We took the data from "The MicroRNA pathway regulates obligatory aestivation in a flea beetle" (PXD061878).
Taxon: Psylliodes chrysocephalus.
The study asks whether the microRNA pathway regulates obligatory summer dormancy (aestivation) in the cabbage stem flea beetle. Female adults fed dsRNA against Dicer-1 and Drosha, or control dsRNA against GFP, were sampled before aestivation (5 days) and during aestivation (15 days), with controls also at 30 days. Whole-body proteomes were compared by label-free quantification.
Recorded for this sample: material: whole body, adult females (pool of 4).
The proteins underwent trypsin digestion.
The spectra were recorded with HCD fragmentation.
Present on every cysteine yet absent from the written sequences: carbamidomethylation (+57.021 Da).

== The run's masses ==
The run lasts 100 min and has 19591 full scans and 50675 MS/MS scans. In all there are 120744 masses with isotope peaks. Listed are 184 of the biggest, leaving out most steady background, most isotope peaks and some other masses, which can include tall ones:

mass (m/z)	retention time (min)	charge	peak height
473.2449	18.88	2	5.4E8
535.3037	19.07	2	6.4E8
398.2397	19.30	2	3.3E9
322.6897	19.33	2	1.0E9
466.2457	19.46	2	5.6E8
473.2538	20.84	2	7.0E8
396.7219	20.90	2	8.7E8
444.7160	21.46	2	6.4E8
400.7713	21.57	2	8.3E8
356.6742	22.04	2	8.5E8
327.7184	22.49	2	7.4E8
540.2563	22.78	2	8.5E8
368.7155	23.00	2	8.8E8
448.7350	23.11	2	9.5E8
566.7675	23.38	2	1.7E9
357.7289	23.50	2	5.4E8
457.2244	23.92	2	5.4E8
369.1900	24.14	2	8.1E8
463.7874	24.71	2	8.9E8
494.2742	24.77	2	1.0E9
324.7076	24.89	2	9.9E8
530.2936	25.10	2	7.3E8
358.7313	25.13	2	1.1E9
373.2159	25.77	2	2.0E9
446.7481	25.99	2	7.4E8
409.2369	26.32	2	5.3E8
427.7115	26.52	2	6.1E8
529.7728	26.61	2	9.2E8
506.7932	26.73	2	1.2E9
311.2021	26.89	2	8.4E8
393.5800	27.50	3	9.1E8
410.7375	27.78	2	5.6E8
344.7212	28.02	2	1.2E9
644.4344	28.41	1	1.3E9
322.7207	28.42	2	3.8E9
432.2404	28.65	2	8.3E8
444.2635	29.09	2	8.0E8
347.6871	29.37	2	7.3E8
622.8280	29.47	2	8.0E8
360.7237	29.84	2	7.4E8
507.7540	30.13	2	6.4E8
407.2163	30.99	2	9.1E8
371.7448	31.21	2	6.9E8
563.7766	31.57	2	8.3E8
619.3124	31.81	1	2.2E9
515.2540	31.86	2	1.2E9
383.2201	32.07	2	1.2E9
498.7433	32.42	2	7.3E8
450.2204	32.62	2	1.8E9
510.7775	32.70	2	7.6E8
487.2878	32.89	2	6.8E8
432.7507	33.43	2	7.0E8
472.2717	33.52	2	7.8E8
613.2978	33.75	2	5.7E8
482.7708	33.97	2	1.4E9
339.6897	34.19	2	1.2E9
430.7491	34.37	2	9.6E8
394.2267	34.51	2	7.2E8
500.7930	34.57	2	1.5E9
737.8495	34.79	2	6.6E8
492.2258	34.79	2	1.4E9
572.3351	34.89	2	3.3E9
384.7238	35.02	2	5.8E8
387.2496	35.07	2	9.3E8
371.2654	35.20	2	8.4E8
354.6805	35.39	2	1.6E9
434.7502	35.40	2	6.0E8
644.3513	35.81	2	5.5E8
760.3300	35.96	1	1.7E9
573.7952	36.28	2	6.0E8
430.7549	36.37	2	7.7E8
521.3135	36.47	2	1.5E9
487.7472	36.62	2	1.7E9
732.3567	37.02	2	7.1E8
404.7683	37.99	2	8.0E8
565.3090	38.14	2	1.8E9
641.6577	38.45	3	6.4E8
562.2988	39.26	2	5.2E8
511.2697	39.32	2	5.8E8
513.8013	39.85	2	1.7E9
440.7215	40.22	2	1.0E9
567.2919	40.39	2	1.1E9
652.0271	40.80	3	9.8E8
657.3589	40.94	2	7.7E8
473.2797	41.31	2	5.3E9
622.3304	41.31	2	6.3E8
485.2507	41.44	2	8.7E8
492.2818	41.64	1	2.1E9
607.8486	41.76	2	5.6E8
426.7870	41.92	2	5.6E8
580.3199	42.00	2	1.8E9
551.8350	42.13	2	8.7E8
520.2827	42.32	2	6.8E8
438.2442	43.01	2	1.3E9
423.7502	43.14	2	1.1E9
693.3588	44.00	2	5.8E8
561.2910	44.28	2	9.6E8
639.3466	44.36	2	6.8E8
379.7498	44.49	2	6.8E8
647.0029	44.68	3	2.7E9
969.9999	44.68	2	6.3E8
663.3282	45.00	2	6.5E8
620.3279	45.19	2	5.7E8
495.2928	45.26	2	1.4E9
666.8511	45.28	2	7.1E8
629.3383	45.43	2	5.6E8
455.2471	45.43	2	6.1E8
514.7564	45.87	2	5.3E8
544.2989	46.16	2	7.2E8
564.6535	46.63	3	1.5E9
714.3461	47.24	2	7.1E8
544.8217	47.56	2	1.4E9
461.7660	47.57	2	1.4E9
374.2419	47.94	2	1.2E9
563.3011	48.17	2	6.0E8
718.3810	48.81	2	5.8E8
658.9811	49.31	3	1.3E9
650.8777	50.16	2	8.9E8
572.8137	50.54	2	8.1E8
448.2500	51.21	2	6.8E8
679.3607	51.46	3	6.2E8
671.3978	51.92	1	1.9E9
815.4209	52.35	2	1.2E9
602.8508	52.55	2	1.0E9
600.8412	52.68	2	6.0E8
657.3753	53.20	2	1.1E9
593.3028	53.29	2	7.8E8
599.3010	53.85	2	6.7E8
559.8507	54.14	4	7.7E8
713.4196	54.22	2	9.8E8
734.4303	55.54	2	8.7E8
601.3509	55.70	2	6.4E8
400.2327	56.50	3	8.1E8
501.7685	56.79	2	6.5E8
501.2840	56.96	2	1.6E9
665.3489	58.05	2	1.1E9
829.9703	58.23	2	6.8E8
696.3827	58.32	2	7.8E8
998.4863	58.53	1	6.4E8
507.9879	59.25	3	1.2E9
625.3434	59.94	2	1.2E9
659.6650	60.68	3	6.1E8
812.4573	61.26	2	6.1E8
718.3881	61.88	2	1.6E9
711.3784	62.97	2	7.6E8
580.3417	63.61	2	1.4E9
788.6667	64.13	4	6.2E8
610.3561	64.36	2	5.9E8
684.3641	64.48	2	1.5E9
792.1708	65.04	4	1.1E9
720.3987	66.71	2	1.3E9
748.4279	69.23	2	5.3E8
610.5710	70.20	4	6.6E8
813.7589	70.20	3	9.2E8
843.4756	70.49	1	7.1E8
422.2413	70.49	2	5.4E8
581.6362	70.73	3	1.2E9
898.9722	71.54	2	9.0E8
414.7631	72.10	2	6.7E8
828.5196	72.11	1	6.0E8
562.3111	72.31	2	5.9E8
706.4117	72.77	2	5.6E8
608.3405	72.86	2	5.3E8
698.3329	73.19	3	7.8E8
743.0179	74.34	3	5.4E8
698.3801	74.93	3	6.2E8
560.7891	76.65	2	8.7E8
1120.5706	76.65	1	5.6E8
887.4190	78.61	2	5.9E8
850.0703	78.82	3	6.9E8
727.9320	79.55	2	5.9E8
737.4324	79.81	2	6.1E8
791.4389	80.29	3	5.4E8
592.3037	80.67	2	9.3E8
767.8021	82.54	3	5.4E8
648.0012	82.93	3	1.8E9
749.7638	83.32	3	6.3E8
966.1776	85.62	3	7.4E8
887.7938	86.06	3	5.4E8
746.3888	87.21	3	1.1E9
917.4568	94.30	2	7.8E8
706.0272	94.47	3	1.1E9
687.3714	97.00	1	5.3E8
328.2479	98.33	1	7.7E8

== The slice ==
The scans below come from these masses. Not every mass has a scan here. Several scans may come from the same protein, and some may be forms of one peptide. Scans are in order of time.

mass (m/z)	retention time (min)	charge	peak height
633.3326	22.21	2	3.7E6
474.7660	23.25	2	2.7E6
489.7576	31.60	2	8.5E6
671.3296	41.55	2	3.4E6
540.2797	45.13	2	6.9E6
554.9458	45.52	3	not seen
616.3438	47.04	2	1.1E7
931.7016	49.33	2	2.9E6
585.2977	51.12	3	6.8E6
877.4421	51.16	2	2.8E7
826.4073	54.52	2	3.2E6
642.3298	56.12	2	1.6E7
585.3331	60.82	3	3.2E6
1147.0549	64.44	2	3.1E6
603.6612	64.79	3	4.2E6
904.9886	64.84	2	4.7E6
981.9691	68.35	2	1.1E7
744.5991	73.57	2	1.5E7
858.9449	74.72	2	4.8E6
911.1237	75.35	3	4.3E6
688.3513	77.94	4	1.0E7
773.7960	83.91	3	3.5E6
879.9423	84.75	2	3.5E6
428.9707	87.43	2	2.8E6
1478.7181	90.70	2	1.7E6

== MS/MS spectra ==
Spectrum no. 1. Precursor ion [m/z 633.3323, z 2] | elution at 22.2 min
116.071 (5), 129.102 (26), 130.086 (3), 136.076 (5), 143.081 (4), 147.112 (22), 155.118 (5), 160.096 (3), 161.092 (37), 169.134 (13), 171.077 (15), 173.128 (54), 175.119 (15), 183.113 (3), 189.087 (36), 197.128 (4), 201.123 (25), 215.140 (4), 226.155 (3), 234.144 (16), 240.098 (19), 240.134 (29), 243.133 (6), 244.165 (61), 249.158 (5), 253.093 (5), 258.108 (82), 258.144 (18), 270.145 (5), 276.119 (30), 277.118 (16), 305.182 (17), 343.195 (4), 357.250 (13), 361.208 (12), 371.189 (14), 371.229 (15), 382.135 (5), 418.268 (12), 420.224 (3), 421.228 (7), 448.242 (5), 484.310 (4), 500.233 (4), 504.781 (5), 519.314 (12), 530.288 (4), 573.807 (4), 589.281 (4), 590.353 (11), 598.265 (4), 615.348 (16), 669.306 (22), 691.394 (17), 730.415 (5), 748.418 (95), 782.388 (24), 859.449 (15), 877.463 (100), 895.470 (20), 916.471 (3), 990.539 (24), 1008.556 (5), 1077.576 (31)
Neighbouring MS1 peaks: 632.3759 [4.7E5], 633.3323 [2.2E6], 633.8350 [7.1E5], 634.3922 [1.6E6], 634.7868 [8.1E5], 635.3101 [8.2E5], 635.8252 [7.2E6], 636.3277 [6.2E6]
Proposed sequence: TSSIEGTATLASK
Confidence: 99%
Source protein: Lipocalin/cytosolic fatty-acid binding domain-containing protein (PSYICH_LOCUS11248, A0A9P0D3X6)
Fragment matches: {"y1": 147.11, "y2": 234.14, "y3": 305.18, "y4": 418.27, "y5": 519.31, "y6": 590.35, "y7": 691.39, "y8": 748.42, "y9": 877.46, "y10": 990.54, "y11": 1077.58, "b2": 189.09, "b3": 276.12, "y1-18": 129.10, "y1-17": 130.09, "y8-18": 730.42, "y9-18": 859.45, "y11-18(2+)": 530.29, "y12-18(2+)": 573.81, "b2-18": 171.08, "b3-18": 258.11, "b4-18": 371.19, "b5-18": 500.23, "a2": 161.09, "int(SI-28)": 173.13, "int(SI-18)": 183.11, "int(TL-18)": 197.13, "int(SI)": 201.12, "int(TL)": 215.14, "int(IE)": 243.13}
Likely co-fragmented peptide: GTVIIIANHGDR, 2+, precursor 633.35. Ions: y1 175.12, b3 258.14, b4 371.23, b5 484.31, y5 598.27, y6 669.31, y7 782.39, y8 895.47, y9 1008.56

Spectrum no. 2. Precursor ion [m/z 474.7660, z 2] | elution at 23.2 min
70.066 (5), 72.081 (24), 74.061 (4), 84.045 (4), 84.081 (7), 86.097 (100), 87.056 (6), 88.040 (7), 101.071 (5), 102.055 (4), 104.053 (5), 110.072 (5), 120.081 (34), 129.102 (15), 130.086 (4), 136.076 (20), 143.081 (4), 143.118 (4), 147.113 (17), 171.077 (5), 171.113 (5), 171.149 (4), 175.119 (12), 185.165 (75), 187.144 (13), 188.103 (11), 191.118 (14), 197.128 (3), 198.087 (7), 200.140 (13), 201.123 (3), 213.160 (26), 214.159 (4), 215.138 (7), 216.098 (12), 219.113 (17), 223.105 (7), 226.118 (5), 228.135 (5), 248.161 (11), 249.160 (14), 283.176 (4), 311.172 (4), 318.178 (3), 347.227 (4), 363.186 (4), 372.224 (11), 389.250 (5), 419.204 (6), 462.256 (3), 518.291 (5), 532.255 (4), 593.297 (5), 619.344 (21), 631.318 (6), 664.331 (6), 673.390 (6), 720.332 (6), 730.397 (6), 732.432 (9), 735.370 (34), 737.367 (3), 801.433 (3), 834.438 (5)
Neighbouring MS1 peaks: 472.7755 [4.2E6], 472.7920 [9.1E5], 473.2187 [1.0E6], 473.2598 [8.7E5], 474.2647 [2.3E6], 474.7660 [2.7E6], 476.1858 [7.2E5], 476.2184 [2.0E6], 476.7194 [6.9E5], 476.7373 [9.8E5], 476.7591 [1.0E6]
Proposed sequence: IVAAMDTVK as its M+1 isotope
Confidence: 99%
Source protein: Phosphoglycerate kinase (PSYICH_LOCUS6511, A0A9P0CTV7)
Fragment matches: {"y1": 147.11, "y3": 347.23, "y4": 462.26, "y5": 593.30, "y6": 664.33, "y7": 735.37, "y8": 834.44, "b2": 213.16, "y1-18": 129.10, "y1-17": 130.09, "a2": 185.17, "int(AA)": 143.08, "int(VA-28)": 143.12, "int(VA)": 171.11, "int(TV)": 201.12, "immonium V": 72.08, "immonium T": 74.06, "immonium K-17": 84.08, "immonium L/I": 86.10, "immonium D": 88.04, "immonium M": 104.05}

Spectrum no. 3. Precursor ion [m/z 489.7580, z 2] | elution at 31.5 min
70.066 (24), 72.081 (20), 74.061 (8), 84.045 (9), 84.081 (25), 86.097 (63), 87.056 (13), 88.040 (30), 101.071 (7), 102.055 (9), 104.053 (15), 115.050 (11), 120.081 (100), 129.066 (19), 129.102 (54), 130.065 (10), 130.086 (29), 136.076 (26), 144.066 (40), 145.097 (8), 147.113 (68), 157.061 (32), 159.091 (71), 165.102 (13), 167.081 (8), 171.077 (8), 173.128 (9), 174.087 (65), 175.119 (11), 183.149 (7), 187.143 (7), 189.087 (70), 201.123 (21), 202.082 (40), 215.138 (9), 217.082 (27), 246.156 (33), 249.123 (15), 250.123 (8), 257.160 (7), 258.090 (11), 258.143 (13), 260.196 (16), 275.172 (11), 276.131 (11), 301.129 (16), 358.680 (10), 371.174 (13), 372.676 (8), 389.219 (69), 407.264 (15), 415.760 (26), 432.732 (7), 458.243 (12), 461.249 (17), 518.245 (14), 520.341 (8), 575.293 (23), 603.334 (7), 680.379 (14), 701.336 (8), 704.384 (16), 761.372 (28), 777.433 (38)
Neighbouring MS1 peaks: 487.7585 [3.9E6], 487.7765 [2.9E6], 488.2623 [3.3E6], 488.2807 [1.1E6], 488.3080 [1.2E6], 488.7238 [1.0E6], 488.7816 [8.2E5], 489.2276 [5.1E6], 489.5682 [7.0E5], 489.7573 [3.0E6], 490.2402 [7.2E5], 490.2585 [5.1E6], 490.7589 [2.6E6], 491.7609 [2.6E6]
Proposed sequence: NSPCIFLK
Confidence: 99%
Source protein: Sodium/potassium-transporting ATPase subunit beta-2 (PSYICH_LOCUS460, A0A9P0G6S6)
Fragment matches: {"y1": 147.11, "y2": 260.20, "y3": 407.26, "y4": 520.34, "y5": 680.38, "y6": 777.43, "y6(2+)": 389.22, "y7(2+)": 432.73, "b2": 202.08, "y1-18": 129.10, "y1-17": 130.09, "a1": 87.06, "a2": 174.09, "int(PCI)": 371.17, "int(PCIF)": 518.25, "immonium P": 70.07, "immonium K-17": 84.08, "immonium L/I": 86.10, "immonium F": 120.08}

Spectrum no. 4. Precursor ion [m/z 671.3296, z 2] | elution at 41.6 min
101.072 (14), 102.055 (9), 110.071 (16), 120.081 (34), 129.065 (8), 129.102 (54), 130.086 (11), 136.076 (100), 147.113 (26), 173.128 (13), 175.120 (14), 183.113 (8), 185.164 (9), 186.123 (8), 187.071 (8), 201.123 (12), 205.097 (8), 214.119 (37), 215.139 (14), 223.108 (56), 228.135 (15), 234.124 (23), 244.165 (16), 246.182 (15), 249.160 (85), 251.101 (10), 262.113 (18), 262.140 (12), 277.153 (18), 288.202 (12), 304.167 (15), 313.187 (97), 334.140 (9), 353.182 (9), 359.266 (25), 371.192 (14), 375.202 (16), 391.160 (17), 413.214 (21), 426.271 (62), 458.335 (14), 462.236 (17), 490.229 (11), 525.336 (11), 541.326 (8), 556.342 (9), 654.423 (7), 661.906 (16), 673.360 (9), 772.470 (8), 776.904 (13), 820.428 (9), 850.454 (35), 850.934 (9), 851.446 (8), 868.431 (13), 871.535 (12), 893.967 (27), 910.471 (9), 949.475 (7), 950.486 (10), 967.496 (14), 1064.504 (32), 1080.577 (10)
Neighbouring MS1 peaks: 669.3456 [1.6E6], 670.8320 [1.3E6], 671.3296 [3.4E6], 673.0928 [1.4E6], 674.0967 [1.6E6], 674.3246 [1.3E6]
Proposed sequence: YIDEFFIHEK as its M+1 isotope
Confidence: 85%
Next best: anything else 15%
Source protein: Uncharacterized protein (PSYICH_LOCUS15130, A0A9P0DBA3)
Fragment matches: {"y1": 147.11, "y3": 413.21, "y5": 673.36, "y6": 820.43, "y7": 949.48, "y8": 1064.50, "b2": 277.15, "y1-18": 129.10, "y1-17": 130.09, "a2": 249.16, "immonium E": 102.06, "immonium H": 110.07, "immonium F": 120.08, "immonium Y": 136.08, "y7 M+1": 950.49}

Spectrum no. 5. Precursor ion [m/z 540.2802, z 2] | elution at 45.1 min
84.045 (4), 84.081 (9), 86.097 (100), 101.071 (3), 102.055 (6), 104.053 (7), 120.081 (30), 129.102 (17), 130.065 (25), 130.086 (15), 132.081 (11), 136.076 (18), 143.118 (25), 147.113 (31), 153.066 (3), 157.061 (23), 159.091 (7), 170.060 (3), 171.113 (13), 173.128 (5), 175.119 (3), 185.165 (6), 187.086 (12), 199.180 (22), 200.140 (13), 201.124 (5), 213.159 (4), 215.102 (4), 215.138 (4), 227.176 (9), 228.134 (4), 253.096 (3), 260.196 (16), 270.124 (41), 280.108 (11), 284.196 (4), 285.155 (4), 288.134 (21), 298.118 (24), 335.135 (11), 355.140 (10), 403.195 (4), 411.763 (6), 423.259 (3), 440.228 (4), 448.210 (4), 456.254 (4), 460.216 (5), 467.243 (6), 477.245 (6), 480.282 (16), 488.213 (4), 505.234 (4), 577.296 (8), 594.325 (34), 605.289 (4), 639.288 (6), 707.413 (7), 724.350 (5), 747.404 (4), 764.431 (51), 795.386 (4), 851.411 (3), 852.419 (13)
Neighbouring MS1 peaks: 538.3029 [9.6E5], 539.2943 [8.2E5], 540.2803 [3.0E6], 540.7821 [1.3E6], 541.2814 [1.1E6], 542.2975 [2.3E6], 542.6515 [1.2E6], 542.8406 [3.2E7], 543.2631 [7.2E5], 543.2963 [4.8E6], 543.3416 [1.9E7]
Proposed sequence: EWGLNGYIK
Confidence: 99%
Source protein: Uncharacterized protein (PSYICH_LOCUS1819, A0A9P0G8H0)
Fragment matches: {"y1": 147.11, "y2": 260.20, "y3": 423.26, "y4": 480.28, "y5": 594.33, "y6": 707.41, "y7": 764.43, "y1-18": 129.10, "y1-17": 130.09, "y5-17": 577.30, "y7-17": 747.40, "y8-17(2+)": 467.24, "b2-18": 298.12, "b3-18": 355.14, "b6-18": 639.29, "a1": 102.06, "a2": 288.13, "int(GL-28)": 143.12, "int(GL)": 171.11, "int(LN-28)": 200.14, "int(LN)": 228.13, "int(GLN)": 285.16, "int(NGY)": 335.14, "immonium E-18": 84.05, "immonium K-17": 84.08, "immonium L/I": 86.10, "immonium Y": 136.08, "immonium W": 159.09}

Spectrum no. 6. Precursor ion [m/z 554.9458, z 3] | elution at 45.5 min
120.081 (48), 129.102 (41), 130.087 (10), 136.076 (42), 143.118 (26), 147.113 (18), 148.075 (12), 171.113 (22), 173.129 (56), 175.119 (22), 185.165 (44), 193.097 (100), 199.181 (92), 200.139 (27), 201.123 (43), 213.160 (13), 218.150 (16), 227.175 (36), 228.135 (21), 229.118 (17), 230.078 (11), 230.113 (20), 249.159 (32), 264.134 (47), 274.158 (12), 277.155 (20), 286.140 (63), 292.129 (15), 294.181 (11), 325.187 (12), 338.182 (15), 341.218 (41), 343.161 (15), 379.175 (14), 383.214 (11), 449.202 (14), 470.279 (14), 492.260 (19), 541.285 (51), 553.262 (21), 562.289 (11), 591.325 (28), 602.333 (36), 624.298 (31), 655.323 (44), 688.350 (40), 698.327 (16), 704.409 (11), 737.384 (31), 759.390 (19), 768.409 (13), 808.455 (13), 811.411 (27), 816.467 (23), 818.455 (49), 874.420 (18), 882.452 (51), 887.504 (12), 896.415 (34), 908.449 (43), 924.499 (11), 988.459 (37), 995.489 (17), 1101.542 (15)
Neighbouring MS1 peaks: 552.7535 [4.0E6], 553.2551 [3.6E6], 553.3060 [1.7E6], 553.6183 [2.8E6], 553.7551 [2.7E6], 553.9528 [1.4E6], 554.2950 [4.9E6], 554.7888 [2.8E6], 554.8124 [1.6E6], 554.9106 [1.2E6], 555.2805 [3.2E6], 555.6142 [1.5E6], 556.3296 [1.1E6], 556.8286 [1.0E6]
Proposed sequence: LGDLYINDAFGTAHR
Confidence: 99%
Source protein: Phosphoglycerate kinase (PSYICH_LOCUS6511, A0A9P0CTV7)
Fragment matches: {"y1": 175.12, "y3": 383.21, "y5": 541.29, "y6": 688.35, "y7": 759.39, "y8": 874.42, "y9": 988.46, "y10": 1101.54, "b2": 171.11, "b3": 286.14, "b5": 562.29, "y11-17(2+)": 624.30, "a2": 143.12, "int(GTA)": 230.11, "int(IND)": 343.16, "int(GDLY)": 449.20, "immonium F": 120.08, "immonium Y": 136.08}

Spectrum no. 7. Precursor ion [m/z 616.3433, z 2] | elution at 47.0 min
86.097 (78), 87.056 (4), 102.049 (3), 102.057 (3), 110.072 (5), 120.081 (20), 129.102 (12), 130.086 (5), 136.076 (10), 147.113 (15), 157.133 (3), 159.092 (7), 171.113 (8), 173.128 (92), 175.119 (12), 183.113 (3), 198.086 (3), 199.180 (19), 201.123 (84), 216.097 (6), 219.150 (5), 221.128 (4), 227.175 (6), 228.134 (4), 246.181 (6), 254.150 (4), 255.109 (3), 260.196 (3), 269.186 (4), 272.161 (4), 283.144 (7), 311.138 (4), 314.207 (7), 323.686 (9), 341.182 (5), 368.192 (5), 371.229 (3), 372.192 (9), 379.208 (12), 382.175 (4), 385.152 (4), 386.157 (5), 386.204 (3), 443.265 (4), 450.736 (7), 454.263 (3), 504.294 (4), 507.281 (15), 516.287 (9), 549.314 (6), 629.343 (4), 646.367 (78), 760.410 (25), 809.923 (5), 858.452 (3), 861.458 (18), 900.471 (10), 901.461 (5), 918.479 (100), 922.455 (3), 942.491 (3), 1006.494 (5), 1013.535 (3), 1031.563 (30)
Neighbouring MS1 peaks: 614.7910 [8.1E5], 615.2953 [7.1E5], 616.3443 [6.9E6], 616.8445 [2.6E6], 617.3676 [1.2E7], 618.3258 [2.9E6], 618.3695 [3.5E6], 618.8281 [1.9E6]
Proposed sequence: SLIGTNPGLGFR
Confidence: 99%
Source protein: Sodium/potassium-transporting ATPase subunit beta-2 (PSYICH_LOCUS460, A0A9P0G6S6)
Fragment matches: {"y1": 175.12, "y3": 379.21, "y5": 549.31, "y6": 646.37, "y6(2+)": 323.69, "y7": 760.41, "y8": 861.46, "y9": 918.48, "y10": 1031.56, "y10(2+)": 516.29, "b2": 201.12, "b3": 314.21, "b4": 371.23, "y6-17": 629.34, "y7-17(2+)": 372.19, "y9-18": 900.47, "y9-17": 901.46, "y9-18(2+)": 450.74, "y10-18(2+)": 507.28, "b2-18": 183.11, "b5-18": 454.26, "a2": 173.13, "int(IG)": 171.11, "int(TN-18)": 198.09, "int(LI-28)": 199.18, "int(TN)": 216.10, "int(LI)": 227.18, "int(GLG)": 228.13, "int(IGT-18)": 254.15, "int(IGT)": 272.16, "int(IGTN)": 386.20, "immonium L/I": 86.10, "immonium N": 87.06, "immonium F": 120.08}

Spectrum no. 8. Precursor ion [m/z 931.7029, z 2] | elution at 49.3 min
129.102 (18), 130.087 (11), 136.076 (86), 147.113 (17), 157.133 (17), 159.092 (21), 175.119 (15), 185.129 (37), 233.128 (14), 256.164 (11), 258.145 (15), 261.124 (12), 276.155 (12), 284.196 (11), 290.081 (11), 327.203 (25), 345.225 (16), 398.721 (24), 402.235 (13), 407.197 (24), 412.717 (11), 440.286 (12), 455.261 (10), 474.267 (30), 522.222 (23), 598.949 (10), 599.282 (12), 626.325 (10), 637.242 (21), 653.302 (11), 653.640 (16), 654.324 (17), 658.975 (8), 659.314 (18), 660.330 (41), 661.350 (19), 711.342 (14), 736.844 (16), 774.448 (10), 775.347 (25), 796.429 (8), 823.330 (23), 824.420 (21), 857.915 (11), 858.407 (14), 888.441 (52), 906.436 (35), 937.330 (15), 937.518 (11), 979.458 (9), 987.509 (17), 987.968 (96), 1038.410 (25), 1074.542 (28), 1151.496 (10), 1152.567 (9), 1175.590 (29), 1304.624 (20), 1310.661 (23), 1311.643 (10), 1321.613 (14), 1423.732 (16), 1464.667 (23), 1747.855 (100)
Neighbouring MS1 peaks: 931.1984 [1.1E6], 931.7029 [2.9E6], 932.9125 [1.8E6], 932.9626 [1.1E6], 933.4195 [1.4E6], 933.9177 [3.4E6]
Proposed sequence: unknown

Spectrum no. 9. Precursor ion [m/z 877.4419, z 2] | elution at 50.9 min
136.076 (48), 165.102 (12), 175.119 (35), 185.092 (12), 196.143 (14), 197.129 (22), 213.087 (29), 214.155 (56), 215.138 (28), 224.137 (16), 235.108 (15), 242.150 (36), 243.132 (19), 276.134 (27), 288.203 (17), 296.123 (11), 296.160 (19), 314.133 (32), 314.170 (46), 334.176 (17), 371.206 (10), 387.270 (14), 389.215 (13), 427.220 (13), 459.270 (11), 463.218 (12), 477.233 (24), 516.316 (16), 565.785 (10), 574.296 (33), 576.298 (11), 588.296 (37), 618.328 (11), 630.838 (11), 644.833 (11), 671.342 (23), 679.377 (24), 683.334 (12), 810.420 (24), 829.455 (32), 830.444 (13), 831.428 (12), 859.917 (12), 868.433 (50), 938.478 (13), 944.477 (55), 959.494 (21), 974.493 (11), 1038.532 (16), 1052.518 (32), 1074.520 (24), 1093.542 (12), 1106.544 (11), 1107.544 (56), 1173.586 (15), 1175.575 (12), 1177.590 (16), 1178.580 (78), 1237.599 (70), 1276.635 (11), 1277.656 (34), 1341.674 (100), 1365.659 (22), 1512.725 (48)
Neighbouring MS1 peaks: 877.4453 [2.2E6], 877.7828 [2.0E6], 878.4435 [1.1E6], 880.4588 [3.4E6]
Proposed sequence: QIFQGQNQMYEVLR
Confidence: 99%
Source protein: Reverse transcriptase domain-containing protein (PSYICH_LOCUS11509, A0A9P0D5U8)
Fragment matches: {"y1": 175.12, "y2": 288.20, "y3": 387.27, "y4": 516.32, "y5": 679.38, "y6": 810.42, "y7": 938.48, "y8": 1052.52, "y10": 1237.60, "y11": 1365.66, "y11(2+)": 683.33, "y12": 1512.73, "b2": 242.15, "b3": 389.22, "b5": 574.30, "b2-18": 224.14, "b3-18": 371.21, "a2": 214.16, "prec-18(2+)": 868.43, "int(FQ)": 276.13, "immonium Y": 136.08}

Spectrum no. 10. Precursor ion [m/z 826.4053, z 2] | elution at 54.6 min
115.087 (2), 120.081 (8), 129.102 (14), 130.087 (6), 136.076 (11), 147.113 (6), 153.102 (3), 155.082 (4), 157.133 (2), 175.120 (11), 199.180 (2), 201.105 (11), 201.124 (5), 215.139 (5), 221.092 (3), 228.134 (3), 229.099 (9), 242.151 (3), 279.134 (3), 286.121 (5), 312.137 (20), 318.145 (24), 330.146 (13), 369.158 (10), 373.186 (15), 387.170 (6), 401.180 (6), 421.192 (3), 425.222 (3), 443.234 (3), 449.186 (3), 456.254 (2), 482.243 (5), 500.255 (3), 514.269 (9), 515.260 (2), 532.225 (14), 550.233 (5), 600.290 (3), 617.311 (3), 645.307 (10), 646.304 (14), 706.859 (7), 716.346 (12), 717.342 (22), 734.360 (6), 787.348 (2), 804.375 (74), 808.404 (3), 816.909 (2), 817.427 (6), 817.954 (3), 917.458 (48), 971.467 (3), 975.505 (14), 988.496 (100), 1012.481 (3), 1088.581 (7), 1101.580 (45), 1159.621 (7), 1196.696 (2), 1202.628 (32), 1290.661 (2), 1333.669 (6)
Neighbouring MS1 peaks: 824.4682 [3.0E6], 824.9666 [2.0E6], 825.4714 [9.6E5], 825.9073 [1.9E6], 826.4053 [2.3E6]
Proposed sequence: YGPMTIAISANGNWR as its M+1 isotope
Confidence: 99%
Source protein: Uncharacterized protein (PSYICH_LOCUS1819, A0A9P0G8H0)
Fragment matches: {"y1": 175.12, "y5": 646.30, "y6": 717.34, "y7": 804.38, "y8": 917.46, "y9": 988.50, "y10": 1101.58, "y11": 1202.63, "y12": 1333.67, "b2": 221.09, "b3": 318.15, "b4": 449.19, "b5": 550.23, "b7": 734.36, "y7-17": 787.35, "y9-17": 971.47, "y13-18(2+)": 706.86, "b5-18": 532.23, "b6-18": 645.31, "b7-18": 716.35, "a4": 421.19, "prec-18(2+)": 816.91, "int(GP)": 155.08, "int(PM-28)": 201.11, "int(IS)": 201.12, "int(TI)": 215.14, "int(PM)": 229.10, "int(GPM)": 286.12, "int(PMT-18)": 312.14, "int(PMT)": 330.15, "int(GPMT)": 387.17, "int(PMTI)": 443.23, "int(PMTIA)": 514.27, "immonium Y": 136.08}

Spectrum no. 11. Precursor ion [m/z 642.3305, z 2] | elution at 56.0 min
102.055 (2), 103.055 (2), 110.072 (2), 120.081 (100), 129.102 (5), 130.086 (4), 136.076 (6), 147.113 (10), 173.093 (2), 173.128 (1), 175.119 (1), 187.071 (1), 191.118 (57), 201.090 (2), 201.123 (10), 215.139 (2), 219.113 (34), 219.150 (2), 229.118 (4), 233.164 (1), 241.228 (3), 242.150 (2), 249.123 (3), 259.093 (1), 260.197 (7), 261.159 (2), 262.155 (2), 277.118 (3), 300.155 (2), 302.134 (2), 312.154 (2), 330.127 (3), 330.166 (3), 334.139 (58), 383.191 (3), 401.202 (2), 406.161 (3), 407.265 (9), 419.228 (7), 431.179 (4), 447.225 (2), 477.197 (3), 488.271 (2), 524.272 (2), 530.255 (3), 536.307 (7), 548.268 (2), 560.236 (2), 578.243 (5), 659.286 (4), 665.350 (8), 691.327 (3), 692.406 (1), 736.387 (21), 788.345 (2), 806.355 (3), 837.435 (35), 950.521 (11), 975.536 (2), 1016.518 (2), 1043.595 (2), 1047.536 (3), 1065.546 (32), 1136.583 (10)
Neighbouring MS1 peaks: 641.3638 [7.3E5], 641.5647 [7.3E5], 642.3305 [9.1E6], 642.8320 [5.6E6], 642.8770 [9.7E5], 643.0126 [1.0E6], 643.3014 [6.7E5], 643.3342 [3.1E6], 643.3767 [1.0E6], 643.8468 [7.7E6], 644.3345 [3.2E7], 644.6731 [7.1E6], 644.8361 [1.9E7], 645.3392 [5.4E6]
Proposed sequence: FADLTAEEFIK
Confidence: 99%
Source protein: Uncharacterized protein (PSYICH_LOCUS1819, A0A9P0G8H0)
Fragment matches: {"y1": 147.11, "y2": 260.20, "y3": 407.27, "y4": 536.31, "y5": 665.35, "y6": 736.39, "y7": 837.44, "y8": 950.52, "y9": 1065.55, "y10": 1136.58, "b2": 219.11, "b3": 334.14, "b4": 447.23, "b5": 548.27, "y1-18": 129.10, "y1-17": 130.09, "y9-18": 1047.54, "y9-18(2+)": 524.27, "a2": 191.12, "a4": 419.23, "int(TA)": 173.09, "int(AD)": 187.07, "int(DL-28)": 201.12, "int(LT)": 215.14, "int(DL)": 229.12, "int(FI-28)": 233.16, "int(EF-28)": 249.12, "int(EE)": 259.09, "int(FI)": 261.16, "int(EF)": 277.12, "int(ADL)": 300.16, "int(TAE)": 302.13, "int(DLT-18)": 312.15, "int(AEE)": 330.13, "int(DLT)": 330.17, "int(ADLT)": 401.20, "int(EEF)": 406.16, "int(TAEE)": 431.18, "int(AEEF)": 477.20, "immonium E": 102.06, "immonium F": 120.08}

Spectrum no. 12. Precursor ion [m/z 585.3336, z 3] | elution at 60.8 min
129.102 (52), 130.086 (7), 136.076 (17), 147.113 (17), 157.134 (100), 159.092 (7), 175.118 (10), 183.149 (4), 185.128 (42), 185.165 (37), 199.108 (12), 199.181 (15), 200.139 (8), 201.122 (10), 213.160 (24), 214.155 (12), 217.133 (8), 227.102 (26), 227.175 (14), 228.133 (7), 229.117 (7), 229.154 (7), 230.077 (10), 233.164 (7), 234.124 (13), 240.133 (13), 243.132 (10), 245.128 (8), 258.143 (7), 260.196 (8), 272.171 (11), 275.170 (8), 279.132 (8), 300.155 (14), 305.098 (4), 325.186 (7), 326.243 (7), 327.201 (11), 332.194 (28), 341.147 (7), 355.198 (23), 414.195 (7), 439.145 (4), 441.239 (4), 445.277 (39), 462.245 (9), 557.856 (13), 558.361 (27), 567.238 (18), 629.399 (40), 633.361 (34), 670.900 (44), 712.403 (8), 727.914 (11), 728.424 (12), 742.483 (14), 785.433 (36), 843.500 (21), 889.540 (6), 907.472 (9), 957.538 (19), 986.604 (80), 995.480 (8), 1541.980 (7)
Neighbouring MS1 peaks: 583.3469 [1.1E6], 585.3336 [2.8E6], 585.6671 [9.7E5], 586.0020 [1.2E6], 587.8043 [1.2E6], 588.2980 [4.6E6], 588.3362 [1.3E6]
Proposed sequence: ALDNPEKPFLAILGGAK
Confidence: 99%
Source protein: Phosphoglycerate kinase (PSYICH_LOCUS6511, A0A9P0CTV7)
Fragment matches: {"y1": 147.11, "y3": 275.17, "y4": 332.19, "y5": 445.28, "y6": 558.36, "y7": 629.40, "y8": 742.48, "y9": 889.54, "y10": 986.60, "y11(2+)": 557.86, "y13(2+)": 670.90, "y14(2+)": 727.91, "y15(2+)": 785.43, "b2": 185.13, "b3": 300.16, "b4": 414.20, "y1-18": 129.10, "y1-17": 130.09, "y2-18": 200.14, "y2-17": 201.12, "y3-17": 258.14, "b9-17": 995.48, "a2": 157.13, "int(PE-28)": 199.11, "int(IL-28)": 199.18, "int(PF-28)": 217.13, "int(PE)": 227.10, "int(IL)": 227.18, "int(LGG)": 228.13, "int(LD)": 229.12, "int(DN)": 230.08, "int(PF)": 245.13, "int(NPE)": 341.15, "int(PEK)": 355.20, "int(PEKPFL)": 712.40}

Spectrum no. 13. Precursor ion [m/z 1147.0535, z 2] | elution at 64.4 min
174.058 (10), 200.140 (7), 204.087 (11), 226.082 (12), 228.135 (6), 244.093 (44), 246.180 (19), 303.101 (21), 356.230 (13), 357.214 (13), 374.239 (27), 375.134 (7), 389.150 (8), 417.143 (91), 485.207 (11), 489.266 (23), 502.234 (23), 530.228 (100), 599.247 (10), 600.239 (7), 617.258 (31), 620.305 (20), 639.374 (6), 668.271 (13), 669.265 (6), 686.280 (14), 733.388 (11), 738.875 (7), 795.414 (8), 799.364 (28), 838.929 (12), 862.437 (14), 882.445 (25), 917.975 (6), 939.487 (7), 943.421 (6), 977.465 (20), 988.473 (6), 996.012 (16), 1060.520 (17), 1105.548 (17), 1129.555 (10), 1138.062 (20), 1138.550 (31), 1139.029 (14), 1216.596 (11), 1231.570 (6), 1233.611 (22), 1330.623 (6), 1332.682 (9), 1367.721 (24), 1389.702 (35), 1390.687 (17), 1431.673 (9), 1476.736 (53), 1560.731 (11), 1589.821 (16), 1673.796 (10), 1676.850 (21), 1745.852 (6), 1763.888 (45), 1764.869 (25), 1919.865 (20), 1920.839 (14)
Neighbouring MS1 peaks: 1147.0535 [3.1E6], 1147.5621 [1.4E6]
Proposed sequence: (ac)-MENISSLSGVQKDELMDQVK
Confidence: 99%
Source protein: Mitochondrial import inner membrane translocase subunit (PSYICH_LOCUS8731, A0A9P0CXS5)
Fragment matches: {"y2": 246.18, "y3": 374.24, "y4": 489.27, "y5": 620.31, "y6": 733.39, "y7": 862.44, "y8": 977.47, "y9": 1105.55, "y10": 1233.61, "y11": 1332.68, "y12": 1389.70, "y13": 1476.74, "y13(2+)": 738.88, "y14": 1589.82, "y14(2+)": 795.41, "y15": 1676.85, "y15(2+)": 838.93, "y16": 1763.89, "y16(2+)": 882.45, "y18(2+)": 996.01, "y19(2+)": 1060.52, "b1": 174.06, "b2": 303.10, "b3": 417.14, "b4": 530.23, "b5": 617.26, "b13": 1431.67, "b14": 1560.73, "b15": 1673.80, "b17": 1919.87, "y3-18": 356.23, "y3-17": 357.21, "y10-17": 1216.60, "y16-18": 1745.85, "b5-18": 599.25, "b5-17": 600.24, "b6-18": 686.28, "b7-18": 799.36, "b9-18": 943.42, "a3": 389.15, "a4": 502.23, "prec-18(2+)": 1138.06, "prec-17(2+)": 1138.55, "int(NI-28)": 200.14, "int(EN-18)": 226.08, "int(NI)": 228.14, "int(EN)": 244.09, "int(MDQ)": 375.13}

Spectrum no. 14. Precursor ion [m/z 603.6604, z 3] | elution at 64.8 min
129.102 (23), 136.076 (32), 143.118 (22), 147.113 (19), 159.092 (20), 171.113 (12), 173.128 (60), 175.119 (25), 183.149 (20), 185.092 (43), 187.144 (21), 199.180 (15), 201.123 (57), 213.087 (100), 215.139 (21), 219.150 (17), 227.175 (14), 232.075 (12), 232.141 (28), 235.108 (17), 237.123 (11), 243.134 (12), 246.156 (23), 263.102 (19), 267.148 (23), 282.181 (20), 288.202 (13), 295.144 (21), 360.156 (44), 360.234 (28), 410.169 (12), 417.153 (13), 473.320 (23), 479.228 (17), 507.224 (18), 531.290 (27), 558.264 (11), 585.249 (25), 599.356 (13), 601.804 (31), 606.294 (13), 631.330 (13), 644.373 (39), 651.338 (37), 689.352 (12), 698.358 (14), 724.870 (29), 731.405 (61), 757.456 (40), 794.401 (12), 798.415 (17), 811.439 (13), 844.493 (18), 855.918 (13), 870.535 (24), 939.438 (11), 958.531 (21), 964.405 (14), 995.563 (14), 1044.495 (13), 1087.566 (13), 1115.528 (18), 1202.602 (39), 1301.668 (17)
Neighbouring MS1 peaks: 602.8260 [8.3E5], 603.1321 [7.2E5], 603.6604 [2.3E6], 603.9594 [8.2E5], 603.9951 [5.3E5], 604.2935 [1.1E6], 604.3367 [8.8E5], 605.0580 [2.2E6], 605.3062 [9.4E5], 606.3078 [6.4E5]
Proposed sequence: ACANPAPGSIILLENLR
Confidence: 99%
Source protein: Phosphoglycerate kinase (PSYICH_LOCUS6511, A0A9P0CTV7)
Fragment matches: {"y1": 175.12, "y2": 288.20, "y4": 531.29, "y5": 644.37, "y6": 757.46, "y7": 870.54, "b2": 232.08, "b4": 417.15, "b6": 585.25, "b10": 939.44}

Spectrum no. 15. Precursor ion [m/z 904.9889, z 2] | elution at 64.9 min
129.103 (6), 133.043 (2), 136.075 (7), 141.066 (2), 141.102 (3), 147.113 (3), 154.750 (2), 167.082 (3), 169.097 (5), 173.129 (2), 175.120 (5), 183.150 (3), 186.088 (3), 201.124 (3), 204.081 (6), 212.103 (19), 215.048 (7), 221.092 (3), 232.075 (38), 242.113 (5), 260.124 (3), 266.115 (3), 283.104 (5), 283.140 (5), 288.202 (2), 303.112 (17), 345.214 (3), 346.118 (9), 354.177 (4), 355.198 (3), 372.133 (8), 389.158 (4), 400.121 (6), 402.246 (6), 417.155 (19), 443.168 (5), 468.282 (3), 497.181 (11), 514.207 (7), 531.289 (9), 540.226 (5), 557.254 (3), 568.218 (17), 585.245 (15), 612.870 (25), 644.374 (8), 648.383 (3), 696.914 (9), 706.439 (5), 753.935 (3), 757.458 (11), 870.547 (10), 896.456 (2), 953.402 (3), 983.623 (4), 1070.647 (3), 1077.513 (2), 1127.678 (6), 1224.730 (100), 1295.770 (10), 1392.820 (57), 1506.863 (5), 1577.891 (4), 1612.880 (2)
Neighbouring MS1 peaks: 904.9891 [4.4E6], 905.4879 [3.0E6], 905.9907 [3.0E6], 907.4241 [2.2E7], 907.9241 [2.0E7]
The same neutral mass as scan 14, in a different charge state and at about the same time. Shared peaks include scan 14's b4, b6, y1, y2, y4, y5, y6 and y7.
Proposed sequence: ACANPAPGSIILLENLR
Confidence: 99%
Source protein: Phosphoglycerate kinase (PSYICH_LOCUS6511, A0A9P0CTV7)
Fragment matches: {"y1": 175.12, "y2": 288.20, "y3": 402.25, "y4": 531.29, "y5": 644.37, "y6": 757.46, "y7": 870.55, "y8": 983.62, "y9": 1070.65, "y10": 1127.68, "y11": 1224.73, "y11(2+)": 612.87, "y12": 1295.77, "y12(2+)": 648.38, "y13": 1392.82, "y13(2+)": 696.91, "y14": 1506.86, "y14(2+)": 753.94, "y15": 1577.89, "b2": 232.08, "b3": 303.11, "b4": 417.16, "b5": 514.21, "b6": 585.25, "b5-17": 497.18, "b6-17": 568.22, "a2": 204.08, "a4": 389.16, "a6": 557.25, "int(PA-28)": 141.10, "int(PA)": 169.10, "int(SI-28)": 173.13, "int(AN)": 186.09, "int(SI)": 201.12, "int(NP)": 212.10, "int(PGS)": 242.11, "int(ANP)": 283.14, "int(CAN)": 346.12, "int(ANPA)": 354.18, "int(PGSI)": 355.20, "int(CANP)": 443.17, "int(PGSII)": 468.28, "immonium C(cam)": 133.04}

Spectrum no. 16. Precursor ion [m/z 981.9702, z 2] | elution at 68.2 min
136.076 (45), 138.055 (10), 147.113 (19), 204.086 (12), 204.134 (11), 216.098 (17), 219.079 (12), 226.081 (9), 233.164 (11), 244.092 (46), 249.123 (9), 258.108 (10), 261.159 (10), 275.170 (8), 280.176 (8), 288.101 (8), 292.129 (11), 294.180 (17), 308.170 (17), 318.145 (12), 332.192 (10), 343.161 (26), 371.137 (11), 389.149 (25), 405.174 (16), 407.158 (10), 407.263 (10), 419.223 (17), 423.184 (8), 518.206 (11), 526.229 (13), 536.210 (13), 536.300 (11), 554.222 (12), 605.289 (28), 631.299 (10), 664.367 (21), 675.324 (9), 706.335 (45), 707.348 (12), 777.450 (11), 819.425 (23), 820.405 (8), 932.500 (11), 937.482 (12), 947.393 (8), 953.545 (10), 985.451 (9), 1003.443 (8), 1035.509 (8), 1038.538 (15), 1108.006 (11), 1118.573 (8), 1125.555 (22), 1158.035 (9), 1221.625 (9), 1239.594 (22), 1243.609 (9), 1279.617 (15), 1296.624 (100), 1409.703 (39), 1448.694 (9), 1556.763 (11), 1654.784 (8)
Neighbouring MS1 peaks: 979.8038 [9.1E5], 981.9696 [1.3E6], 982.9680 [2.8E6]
Proposed sequence: MSSTFIGNSTCIQELFK
Confidence: 99%
Source protein: a variant or close relative of Tubulin beta chain (PSYICH_LOCUS1846, A0A9P0G355)
Fragment matches: {"y1": 147.11, "y2": 294.18, "y3": 407.26, "y4": 536.30, "y5": 664.37, "y6": 777.45, "y7": 937.48, "y8": 1038.54, "y9": 1125.56, "y10": 1239.59, "y11": 1296.62, "y12": 1409.70, "y13": 1556.76, "b2": 219.08, "b4": 407.16, "b5": 554.22, "y11-17": 1279.62, "y14-18(2+)": 820.41, "b3-18": 288.10, "b4-18": 389.15, "b5-18": 536.21, "b7-18": 706.34, "a5": 526.23, "int(FI-28)": 233.16, "int(TF)": 249.12, "int(QE)": 258.11, "int(FI)": 261.16, "int(SSTF)": 423.18}

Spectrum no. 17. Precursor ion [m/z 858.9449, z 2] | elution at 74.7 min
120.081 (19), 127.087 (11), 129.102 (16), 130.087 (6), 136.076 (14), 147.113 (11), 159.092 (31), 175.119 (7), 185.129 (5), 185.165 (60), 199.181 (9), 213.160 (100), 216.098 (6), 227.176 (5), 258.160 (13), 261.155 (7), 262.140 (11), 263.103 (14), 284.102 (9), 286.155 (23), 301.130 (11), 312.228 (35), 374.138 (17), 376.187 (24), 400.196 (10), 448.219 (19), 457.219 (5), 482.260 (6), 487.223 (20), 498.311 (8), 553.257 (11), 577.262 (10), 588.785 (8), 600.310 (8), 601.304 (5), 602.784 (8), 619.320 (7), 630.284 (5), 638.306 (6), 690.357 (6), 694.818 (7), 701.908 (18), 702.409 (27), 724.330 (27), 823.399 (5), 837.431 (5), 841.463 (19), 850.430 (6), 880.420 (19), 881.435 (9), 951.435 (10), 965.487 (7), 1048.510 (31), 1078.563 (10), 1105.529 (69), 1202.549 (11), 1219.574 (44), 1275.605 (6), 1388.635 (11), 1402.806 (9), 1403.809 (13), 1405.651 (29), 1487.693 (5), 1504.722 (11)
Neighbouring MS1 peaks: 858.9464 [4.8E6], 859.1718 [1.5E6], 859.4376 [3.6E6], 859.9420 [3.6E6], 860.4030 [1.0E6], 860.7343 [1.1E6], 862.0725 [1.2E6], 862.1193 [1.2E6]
Proposed sequence: VIVWNGPAGVFEWDK
Confidence: 99%
Source protein: Phosphoglycerate kinase (PSYICH_LOCUS6511, A0A9P0CTV7)
Fragment matches: {"y1": 147.11, "y2": 262.14, "y3": 448.22, "y4": 577.26, "y5": 724.33, "y6": 823.40, "y7": 880.42, "y9": 1048.51, "y10": 1105.53, "y11": 1219.57, "y12": 1405.65, "y13": 1504.72, "b2": 213.16, "b3": 312.23, "b4": 498.31, "y1-18": 129.10, "y1-17": 130.09, "y11-17": 1202.55, "y12-17": 1388.64, "y12-17(2+)": 694.82, "y13-17": 1487.69, "a2": 185.17, "prec-17(2+)": 850.43, "int(VW-28)": 258.16, "int(VW)": 286.16, "int(WN)": 301.13, "int(VFE)": 376.19, "int(VWN)": 400.20, "int(VWNG)": 457.22, "immonium F": 120.08, "immonium W": 159.09}

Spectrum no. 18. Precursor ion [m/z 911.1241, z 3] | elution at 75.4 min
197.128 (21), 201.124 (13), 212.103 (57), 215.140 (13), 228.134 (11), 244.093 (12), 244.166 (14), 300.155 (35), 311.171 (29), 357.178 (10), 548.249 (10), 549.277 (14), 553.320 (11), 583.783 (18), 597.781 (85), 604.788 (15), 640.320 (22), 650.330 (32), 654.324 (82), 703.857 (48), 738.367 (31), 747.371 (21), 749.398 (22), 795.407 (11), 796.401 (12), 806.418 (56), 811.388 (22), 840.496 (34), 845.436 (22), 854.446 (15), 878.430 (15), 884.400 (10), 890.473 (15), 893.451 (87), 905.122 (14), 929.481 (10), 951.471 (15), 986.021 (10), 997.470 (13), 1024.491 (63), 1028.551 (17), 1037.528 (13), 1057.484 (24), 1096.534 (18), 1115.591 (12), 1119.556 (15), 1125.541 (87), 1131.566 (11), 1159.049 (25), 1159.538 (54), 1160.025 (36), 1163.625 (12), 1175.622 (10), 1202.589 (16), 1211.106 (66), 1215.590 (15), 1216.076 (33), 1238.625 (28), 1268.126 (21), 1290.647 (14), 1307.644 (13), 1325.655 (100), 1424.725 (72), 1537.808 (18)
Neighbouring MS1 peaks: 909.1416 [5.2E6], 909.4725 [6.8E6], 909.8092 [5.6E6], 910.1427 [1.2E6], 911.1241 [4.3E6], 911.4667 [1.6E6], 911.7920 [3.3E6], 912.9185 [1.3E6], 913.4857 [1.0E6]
Proposed sequence: VPNPSYGDLNHLVSLTMSGVTTCLR
Confidence: 99%
Source protein: a variant or close relative of Tubulin beta chain (PSYICH_LOCUS1846, A0A9P0G355)
Fragment matches: {"y4": 549.28, "y5": 650.33, "y6": 749.40, "y7": 806.42, "y8": 893.45, "y9": 1024.49, "y10": 1125.54, "y11": 1238.63, "y12": 1325.66, "y13": 1424.73, "y14": 1537.81, "y19(2+)": 1037.53, "y22(2+)": 1211.11, "y23(2+)": 1268.13, "b2": 197.13, "b3": 311.17, "b11(2+)": 597.78, "b12": 1307.64, "b12(2+)": 654.32, "b13(2+)": 703.86, "b14(2+)": 747.37, "b16(2+)": 854.45, "y22-17(2+)": 1202.59, "b14-18(2+)": 738.37, "b15-17(2+)": 795.41, "b16-18(2+)": 845.44, "prec-18(3+)": 905.12, "int(SL)": 201.12, "int(PN)": 212.10, "int(LT)": 215.14, "int(LN)": 228.13}

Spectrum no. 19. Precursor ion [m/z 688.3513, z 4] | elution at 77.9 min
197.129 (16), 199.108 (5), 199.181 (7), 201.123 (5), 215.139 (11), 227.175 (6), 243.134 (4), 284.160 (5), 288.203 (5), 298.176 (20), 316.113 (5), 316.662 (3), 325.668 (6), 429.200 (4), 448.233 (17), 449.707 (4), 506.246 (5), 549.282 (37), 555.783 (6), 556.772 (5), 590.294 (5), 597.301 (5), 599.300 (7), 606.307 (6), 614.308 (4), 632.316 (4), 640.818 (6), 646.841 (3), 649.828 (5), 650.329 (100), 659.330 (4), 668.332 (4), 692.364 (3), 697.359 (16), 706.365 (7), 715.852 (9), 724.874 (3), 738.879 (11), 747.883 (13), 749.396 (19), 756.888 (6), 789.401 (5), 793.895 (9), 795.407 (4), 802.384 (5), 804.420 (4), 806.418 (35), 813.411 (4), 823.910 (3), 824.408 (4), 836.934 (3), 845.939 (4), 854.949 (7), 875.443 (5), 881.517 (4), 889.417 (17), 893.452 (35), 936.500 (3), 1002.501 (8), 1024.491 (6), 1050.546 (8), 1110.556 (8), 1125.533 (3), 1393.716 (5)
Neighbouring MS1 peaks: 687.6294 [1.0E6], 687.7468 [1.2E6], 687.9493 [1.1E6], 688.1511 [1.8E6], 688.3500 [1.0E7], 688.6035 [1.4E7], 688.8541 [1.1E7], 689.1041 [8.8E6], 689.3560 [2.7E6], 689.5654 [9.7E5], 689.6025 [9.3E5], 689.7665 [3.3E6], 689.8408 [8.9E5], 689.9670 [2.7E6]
Proposed sequence: LTTPTYGDLNHLVSLTMSGVTTCLR
Confidence: 90%
Source protein: Tubulin beta chain (PSYICH_LOCUS1846, A0A9P0G355)
Fragment matches: {"y2": 288.20, "y3": 448.23, "y4": 549.28, "y5": 650.33, "y5(2+)": 325.67, "y6": 749.40, "y7": 806.42, "y8": 893.45, "y9": 1024.49, "y10": 1125.53, "b2": 215.14, "b14(2+)": 756.89, "y5-18": 632.32, "y5-18(2+)": 316.66, "y8-18": 875.44, "b2-18": 197.13, "b3-18": 298.18, "b14-18(2+)": 747.88, "b15-18(2+)": 804.42, "b16-18(2+)": 854.95, "int(TP)": 199.11, "int(SL)": 201.12}

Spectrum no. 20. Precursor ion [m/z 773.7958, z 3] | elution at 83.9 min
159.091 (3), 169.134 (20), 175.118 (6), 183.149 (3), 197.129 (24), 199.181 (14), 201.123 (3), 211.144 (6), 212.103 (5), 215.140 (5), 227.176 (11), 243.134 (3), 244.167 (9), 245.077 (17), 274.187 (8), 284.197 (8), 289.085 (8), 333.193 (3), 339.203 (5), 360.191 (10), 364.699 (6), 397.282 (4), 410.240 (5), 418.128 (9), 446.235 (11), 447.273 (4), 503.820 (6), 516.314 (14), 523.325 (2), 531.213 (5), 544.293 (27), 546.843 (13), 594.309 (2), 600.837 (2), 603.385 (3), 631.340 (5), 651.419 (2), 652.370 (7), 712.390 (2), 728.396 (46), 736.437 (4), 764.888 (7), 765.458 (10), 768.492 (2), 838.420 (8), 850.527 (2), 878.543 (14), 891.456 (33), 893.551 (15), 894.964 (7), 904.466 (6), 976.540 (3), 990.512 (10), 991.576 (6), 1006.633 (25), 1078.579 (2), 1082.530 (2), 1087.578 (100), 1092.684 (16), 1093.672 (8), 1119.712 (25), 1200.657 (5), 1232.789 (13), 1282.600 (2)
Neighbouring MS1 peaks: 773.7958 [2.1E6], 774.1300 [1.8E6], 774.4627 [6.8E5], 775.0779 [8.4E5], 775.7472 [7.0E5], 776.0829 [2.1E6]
Proposed sequence: LKPIQALELLLPVYPDLEVR
Confidence: 99%
Source protein: Phosphatidylinositol-4-phosphate 3-kinase (PSYICH_LOCUS14168, A0A9P0DC79)
Fragment matches: {"y1": 175.12, "y2": 274.19, "y4": 516.31, "y5": 631.34, "y6": 728.40, "y6(2+)": 364.70, "y7": 891.46, "y7(2+)": 446.24, "y8": 990.51, "y9": 1087.58, "y9(2+)": 544.29, "y10": 1200.66, "y10(2+)": 600.84, "b6": 651.42, "b8": 893.55, "b8(2+)": 447.27, "b9": 1006.63, "b9(2+)": 503.82, "b10": 1119.71, "b11": 1232.79, "int(PV-28)": 169.13, "int(PI-28)": 183.15, "int(PV)": 197.13, "int(LL-28)": 199.18, "int(PI)": 211.14, "int(LE-28)": 215.14, "int(LL)": 227.18, "int(LE)": 243.13, "int(PIQ)": 339.20, "int(PVY)": 360.19, "int(PIQA)": 410.24, "int(PIQAL)": 523.33, "int(PIQALE)": 652.37}

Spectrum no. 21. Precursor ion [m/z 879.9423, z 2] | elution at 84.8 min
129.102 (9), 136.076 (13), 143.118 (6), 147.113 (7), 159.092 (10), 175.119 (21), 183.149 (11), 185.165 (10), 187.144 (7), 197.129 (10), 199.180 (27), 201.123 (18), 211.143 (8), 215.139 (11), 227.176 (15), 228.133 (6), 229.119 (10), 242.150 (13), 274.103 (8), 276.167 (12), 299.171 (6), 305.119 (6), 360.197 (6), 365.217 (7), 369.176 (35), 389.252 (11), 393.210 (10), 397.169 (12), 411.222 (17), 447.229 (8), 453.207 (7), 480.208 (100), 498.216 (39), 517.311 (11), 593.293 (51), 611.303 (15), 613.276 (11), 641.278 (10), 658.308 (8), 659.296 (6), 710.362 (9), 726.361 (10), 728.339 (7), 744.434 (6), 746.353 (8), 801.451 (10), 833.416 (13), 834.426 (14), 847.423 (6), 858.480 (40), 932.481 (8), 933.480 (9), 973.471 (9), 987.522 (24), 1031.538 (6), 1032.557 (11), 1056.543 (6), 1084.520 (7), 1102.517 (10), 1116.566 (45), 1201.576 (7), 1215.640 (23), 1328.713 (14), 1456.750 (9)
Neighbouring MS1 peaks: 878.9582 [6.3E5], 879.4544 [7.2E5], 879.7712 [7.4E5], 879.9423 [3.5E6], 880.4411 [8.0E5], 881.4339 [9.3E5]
Proposed sequence: no confident match

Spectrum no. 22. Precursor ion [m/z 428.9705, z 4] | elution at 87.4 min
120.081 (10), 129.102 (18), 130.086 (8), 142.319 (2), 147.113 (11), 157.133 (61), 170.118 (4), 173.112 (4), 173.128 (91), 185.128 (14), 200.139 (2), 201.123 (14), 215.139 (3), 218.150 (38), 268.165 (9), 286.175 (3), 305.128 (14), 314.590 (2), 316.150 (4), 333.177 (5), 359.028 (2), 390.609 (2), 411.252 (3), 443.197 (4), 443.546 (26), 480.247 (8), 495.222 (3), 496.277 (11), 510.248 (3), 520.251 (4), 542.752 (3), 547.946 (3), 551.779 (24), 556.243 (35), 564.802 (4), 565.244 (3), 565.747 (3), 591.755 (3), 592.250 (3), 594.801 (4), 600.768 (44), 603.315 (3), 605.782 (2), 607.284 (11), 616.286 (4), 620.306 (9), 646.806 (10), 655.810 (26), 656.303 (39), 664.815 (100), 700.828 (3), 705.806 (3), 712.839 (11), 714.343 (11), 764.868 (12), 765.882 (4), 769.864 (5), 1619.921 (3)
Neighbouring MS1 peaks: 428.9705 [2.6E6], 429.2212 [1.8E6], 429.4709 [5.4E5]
Proposed sequence: ALTVPELVLQMFDAK, carrying a calcium ion in place of two protons (+37.947 Da) at an undetermined site
Confidence: 90%
Source protein: a variant or close relative of Tubulin beta chain (PSYICH_LOCUS1846, A0A9P0G355)
Fragment matches: {"y1": 147.11, "y2": 218.15, "y3": 333.18, "y4": 480.25, "y10(2+)": 616.29, "y11(2+)": 664.82, "y12(2+)": 714.34, "y13(2+)": 764.87, "b2": 185.13, "b3": 286.18, "y1-18": 129.10, "y1-17": 130.09, "y2-18": 200.14, "y2-17": 201.12, "y3-17": 316.15, "y10-18(2+)": 607.28, "y11-18(2+)": 655.81, "y11-17(2+)": 656.30, "b3-18": 268.17, "a2": 157.13, "int(LT)": 215.14, "immonium F": 120.08}

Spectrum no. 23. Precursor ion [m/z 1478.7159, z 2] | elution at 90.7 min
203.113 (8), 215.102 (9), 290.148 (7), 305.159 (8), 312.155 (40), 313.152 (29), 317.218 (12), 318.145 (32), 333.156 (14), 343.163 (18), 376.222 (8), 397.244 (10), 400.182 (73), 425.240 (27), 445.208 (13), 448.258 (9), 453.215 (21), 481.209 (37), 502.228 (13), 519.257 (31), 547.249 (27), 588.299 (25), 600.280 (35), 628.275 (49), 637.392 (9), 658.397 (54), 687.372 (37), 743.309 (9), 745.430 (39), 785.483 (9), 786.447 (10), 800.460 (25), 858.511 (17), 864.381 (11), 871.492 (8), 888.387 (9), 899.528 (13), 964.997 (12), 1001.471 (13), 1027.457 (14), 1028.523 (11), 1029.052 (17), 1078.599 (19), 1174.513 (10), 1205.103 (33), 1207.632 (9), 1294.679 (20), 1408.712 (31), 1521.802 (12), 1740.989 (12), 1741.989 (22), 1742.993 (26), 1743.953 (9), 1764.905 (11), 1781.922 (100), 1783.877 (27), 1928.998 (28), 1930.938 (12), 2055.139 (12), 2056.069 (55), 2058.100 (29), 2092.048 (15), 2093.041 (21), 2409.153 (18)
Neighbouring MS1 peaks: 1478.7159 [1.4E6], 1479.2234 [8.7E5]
Proposed sequence: DVQGFPGYYFPYLNSEGYLSPLMAVK as its M+1 isotope
Confidence: 99%
Source protein: Sodium/potassium-transporting ATPase subunit beta-2 (PSYICH_LOCUS460, A0A9P0G6S6)
Fragment matches: {"y3": 317.22, "y4": 448.26, "y6": 658.40, "y7": 745.43, "y8": 858.51, "y10": 1078.60, "y11": 1207.63, "y12": 1294.68, "y13": 1408.71, "y14": 1521.80, "y16": 1781.92, "y17": 1929.00, "y17(2+)": 965.00, "y18": 2092.05, "y21": 2409.15, "y21(2+)": 1205.10, "b2": 215.10, "b3": 343.16, "b4": 400.18, "b5": 547.25, "b8": 864.38, "b9": 1027.46, "b10": 1174.51, "y16-17": 1764.91, "a5": 519.26, "int(PGY)": 318.15, "int(QGF)": 333.16, "int(PGYY)": 481.21, "int(PGYYF)": 628.28, "y18 M+1": 2093.04}

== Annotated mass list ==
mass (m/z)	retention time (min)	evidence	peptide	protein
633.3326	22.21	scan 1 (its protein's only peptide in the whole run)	TSSIEGTATLASK	Lipocalin/cytosolic fatty-acid binding domain-containing protein (A0A9P0D3X6) (rests on one peptide)
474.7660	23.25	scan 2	IVAAMDTVK as its M+1 isotope	Phosphoglycerate kinase (A0A9P0CTV7)
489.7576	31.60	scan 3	NSPCIFLK	Sodium/potassium-transporting ATPase subunit beta-2 (A0A9P0G6S6)
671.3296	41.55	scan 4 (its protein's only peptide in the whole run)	YIDEFFIHEK as its M+1 isotope	Uncharacterized protein (A0A9P0DBA3) (rests on one peptide)
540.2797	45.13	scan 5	EWGLNGYIK	Uncharacterized protein (A0A9P0G8H0)
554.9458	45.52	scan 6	LGDLYINDAFGTAHR	Phosphoglycerate kinase (A0A9P0CTV7)
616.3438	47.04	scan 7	SLIGTNPGLGFR	Sodium/potassium-transporting ATPase subunit beta-2 (A0A9P0G6S6)
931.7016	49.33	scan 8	unassigned	-
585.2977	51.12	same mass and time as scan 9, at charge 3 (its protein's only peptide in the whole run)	QIFQGQNQMYEVLR	Reverse transcriptase domain-containing protein (A0A9P0D5U8) (rests on one peptide)
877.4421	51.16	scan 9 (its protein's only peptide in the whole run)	QIFQGQNQMYEVLR	Reverse transcriptase domain-containing protein (A0A9P0D5U8) (rests on one peptide)
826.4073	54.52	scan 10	YGPMTIAISANGNWR as its M+1 isotope	Uncharacterized protein (A0A9P0G8H0)
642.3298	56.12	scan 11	FADLTAEEFIK	Uncharacterized protein (A0A9P0G8H0)
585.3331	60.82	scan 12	ALDNPEKPFLAILGGAK	Phosphoglycerate kinase (A0A9P0CTV7)
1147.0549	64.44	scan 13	(ac)-MENISSLSGVQKDELMDQVK	Mitochondrial import inner membrane translocase subunit (A0A9P0CXS5)
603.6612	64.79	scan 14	ACANPAPGSIILLENLR	Phosphoglycerate kinase (A0A9P0CTV7)
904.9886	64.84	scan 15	ACANPAPGSIILLENLR	Phosphoglycerate kinase (A0A9P0CTV7)
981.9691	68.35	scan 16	MSSTFIGNSTCIQELFK	a variant or close relative of Tubulin beta chain (A0A9P0G355)
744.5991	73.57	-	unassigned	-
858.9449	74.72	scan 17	VIVWNGPAGVFEWDK	Phosphoglycerate kinase (A0A9P0CTV7)
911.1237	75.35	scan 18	VPNPSYGDLNHLVSLTMSGVTTCLR	a variant or close relative of Tubulin beta chain (A0A9P0G355)
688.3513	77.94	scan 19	LTTPTYGDLNHLVSLTMSGVTTCLR	Tubulin beta chain (A0A9P0G355)
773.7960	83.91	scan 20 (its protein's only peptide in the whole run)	LKPIQALELLLPVYPDLEVR	Phosphatidylinositol-4-phosphate 3-kinase (A0A9P0DC79) (rests on one peptide)
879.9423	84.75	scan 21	unassigned	-
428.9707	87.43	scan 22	ALTVPELVLQMFDAK with a calcium ion in place of two protons (+37.947 Da); the site is not settled	a variant or close relative of Tubulin beta chain (A0A9P0G355)
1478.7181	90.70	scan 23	DVQGFPGYYFPYLNSEGYLSPLMAVK as its M+1 isotope	Sodium/potassium-transporting ATPase subunit beta-2 (A0A9P0G6S6)

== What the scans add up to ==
- Scans 2, 6, 12, 14, 15 and 17: 5 peptides of Phosphoglycerate kinase (PSYICH_LOCUS6511, A0A9P0CTV7). These scans cover residues 39-47, 105-121, 155-169, 198-214 and 331-345 of its 416 residues.
- Scans 3, 7 and 23: 3 peptides of Sodium/potassium-transporting ATPase subunit beta-2 (PSYICH_LOCUS460, A0A9P0G6S6). These scans cover residues 107-118, 203-210 and 276-301 of its 340 residues.
- Scans 5, 10 and 11: 3 peptides of Uncharacterized protein (PSYICH_LOCUS1819, A0A9P0G8H0). These scans cover residues 76-86, 235-249 and 292-300 of its 320 residues.
- Scans 16, 18, 19 and 22: 4 peptides of Tubulin beta chain (PSYICH_LOCUS1846, A0A9P0G355) or of its close relatives.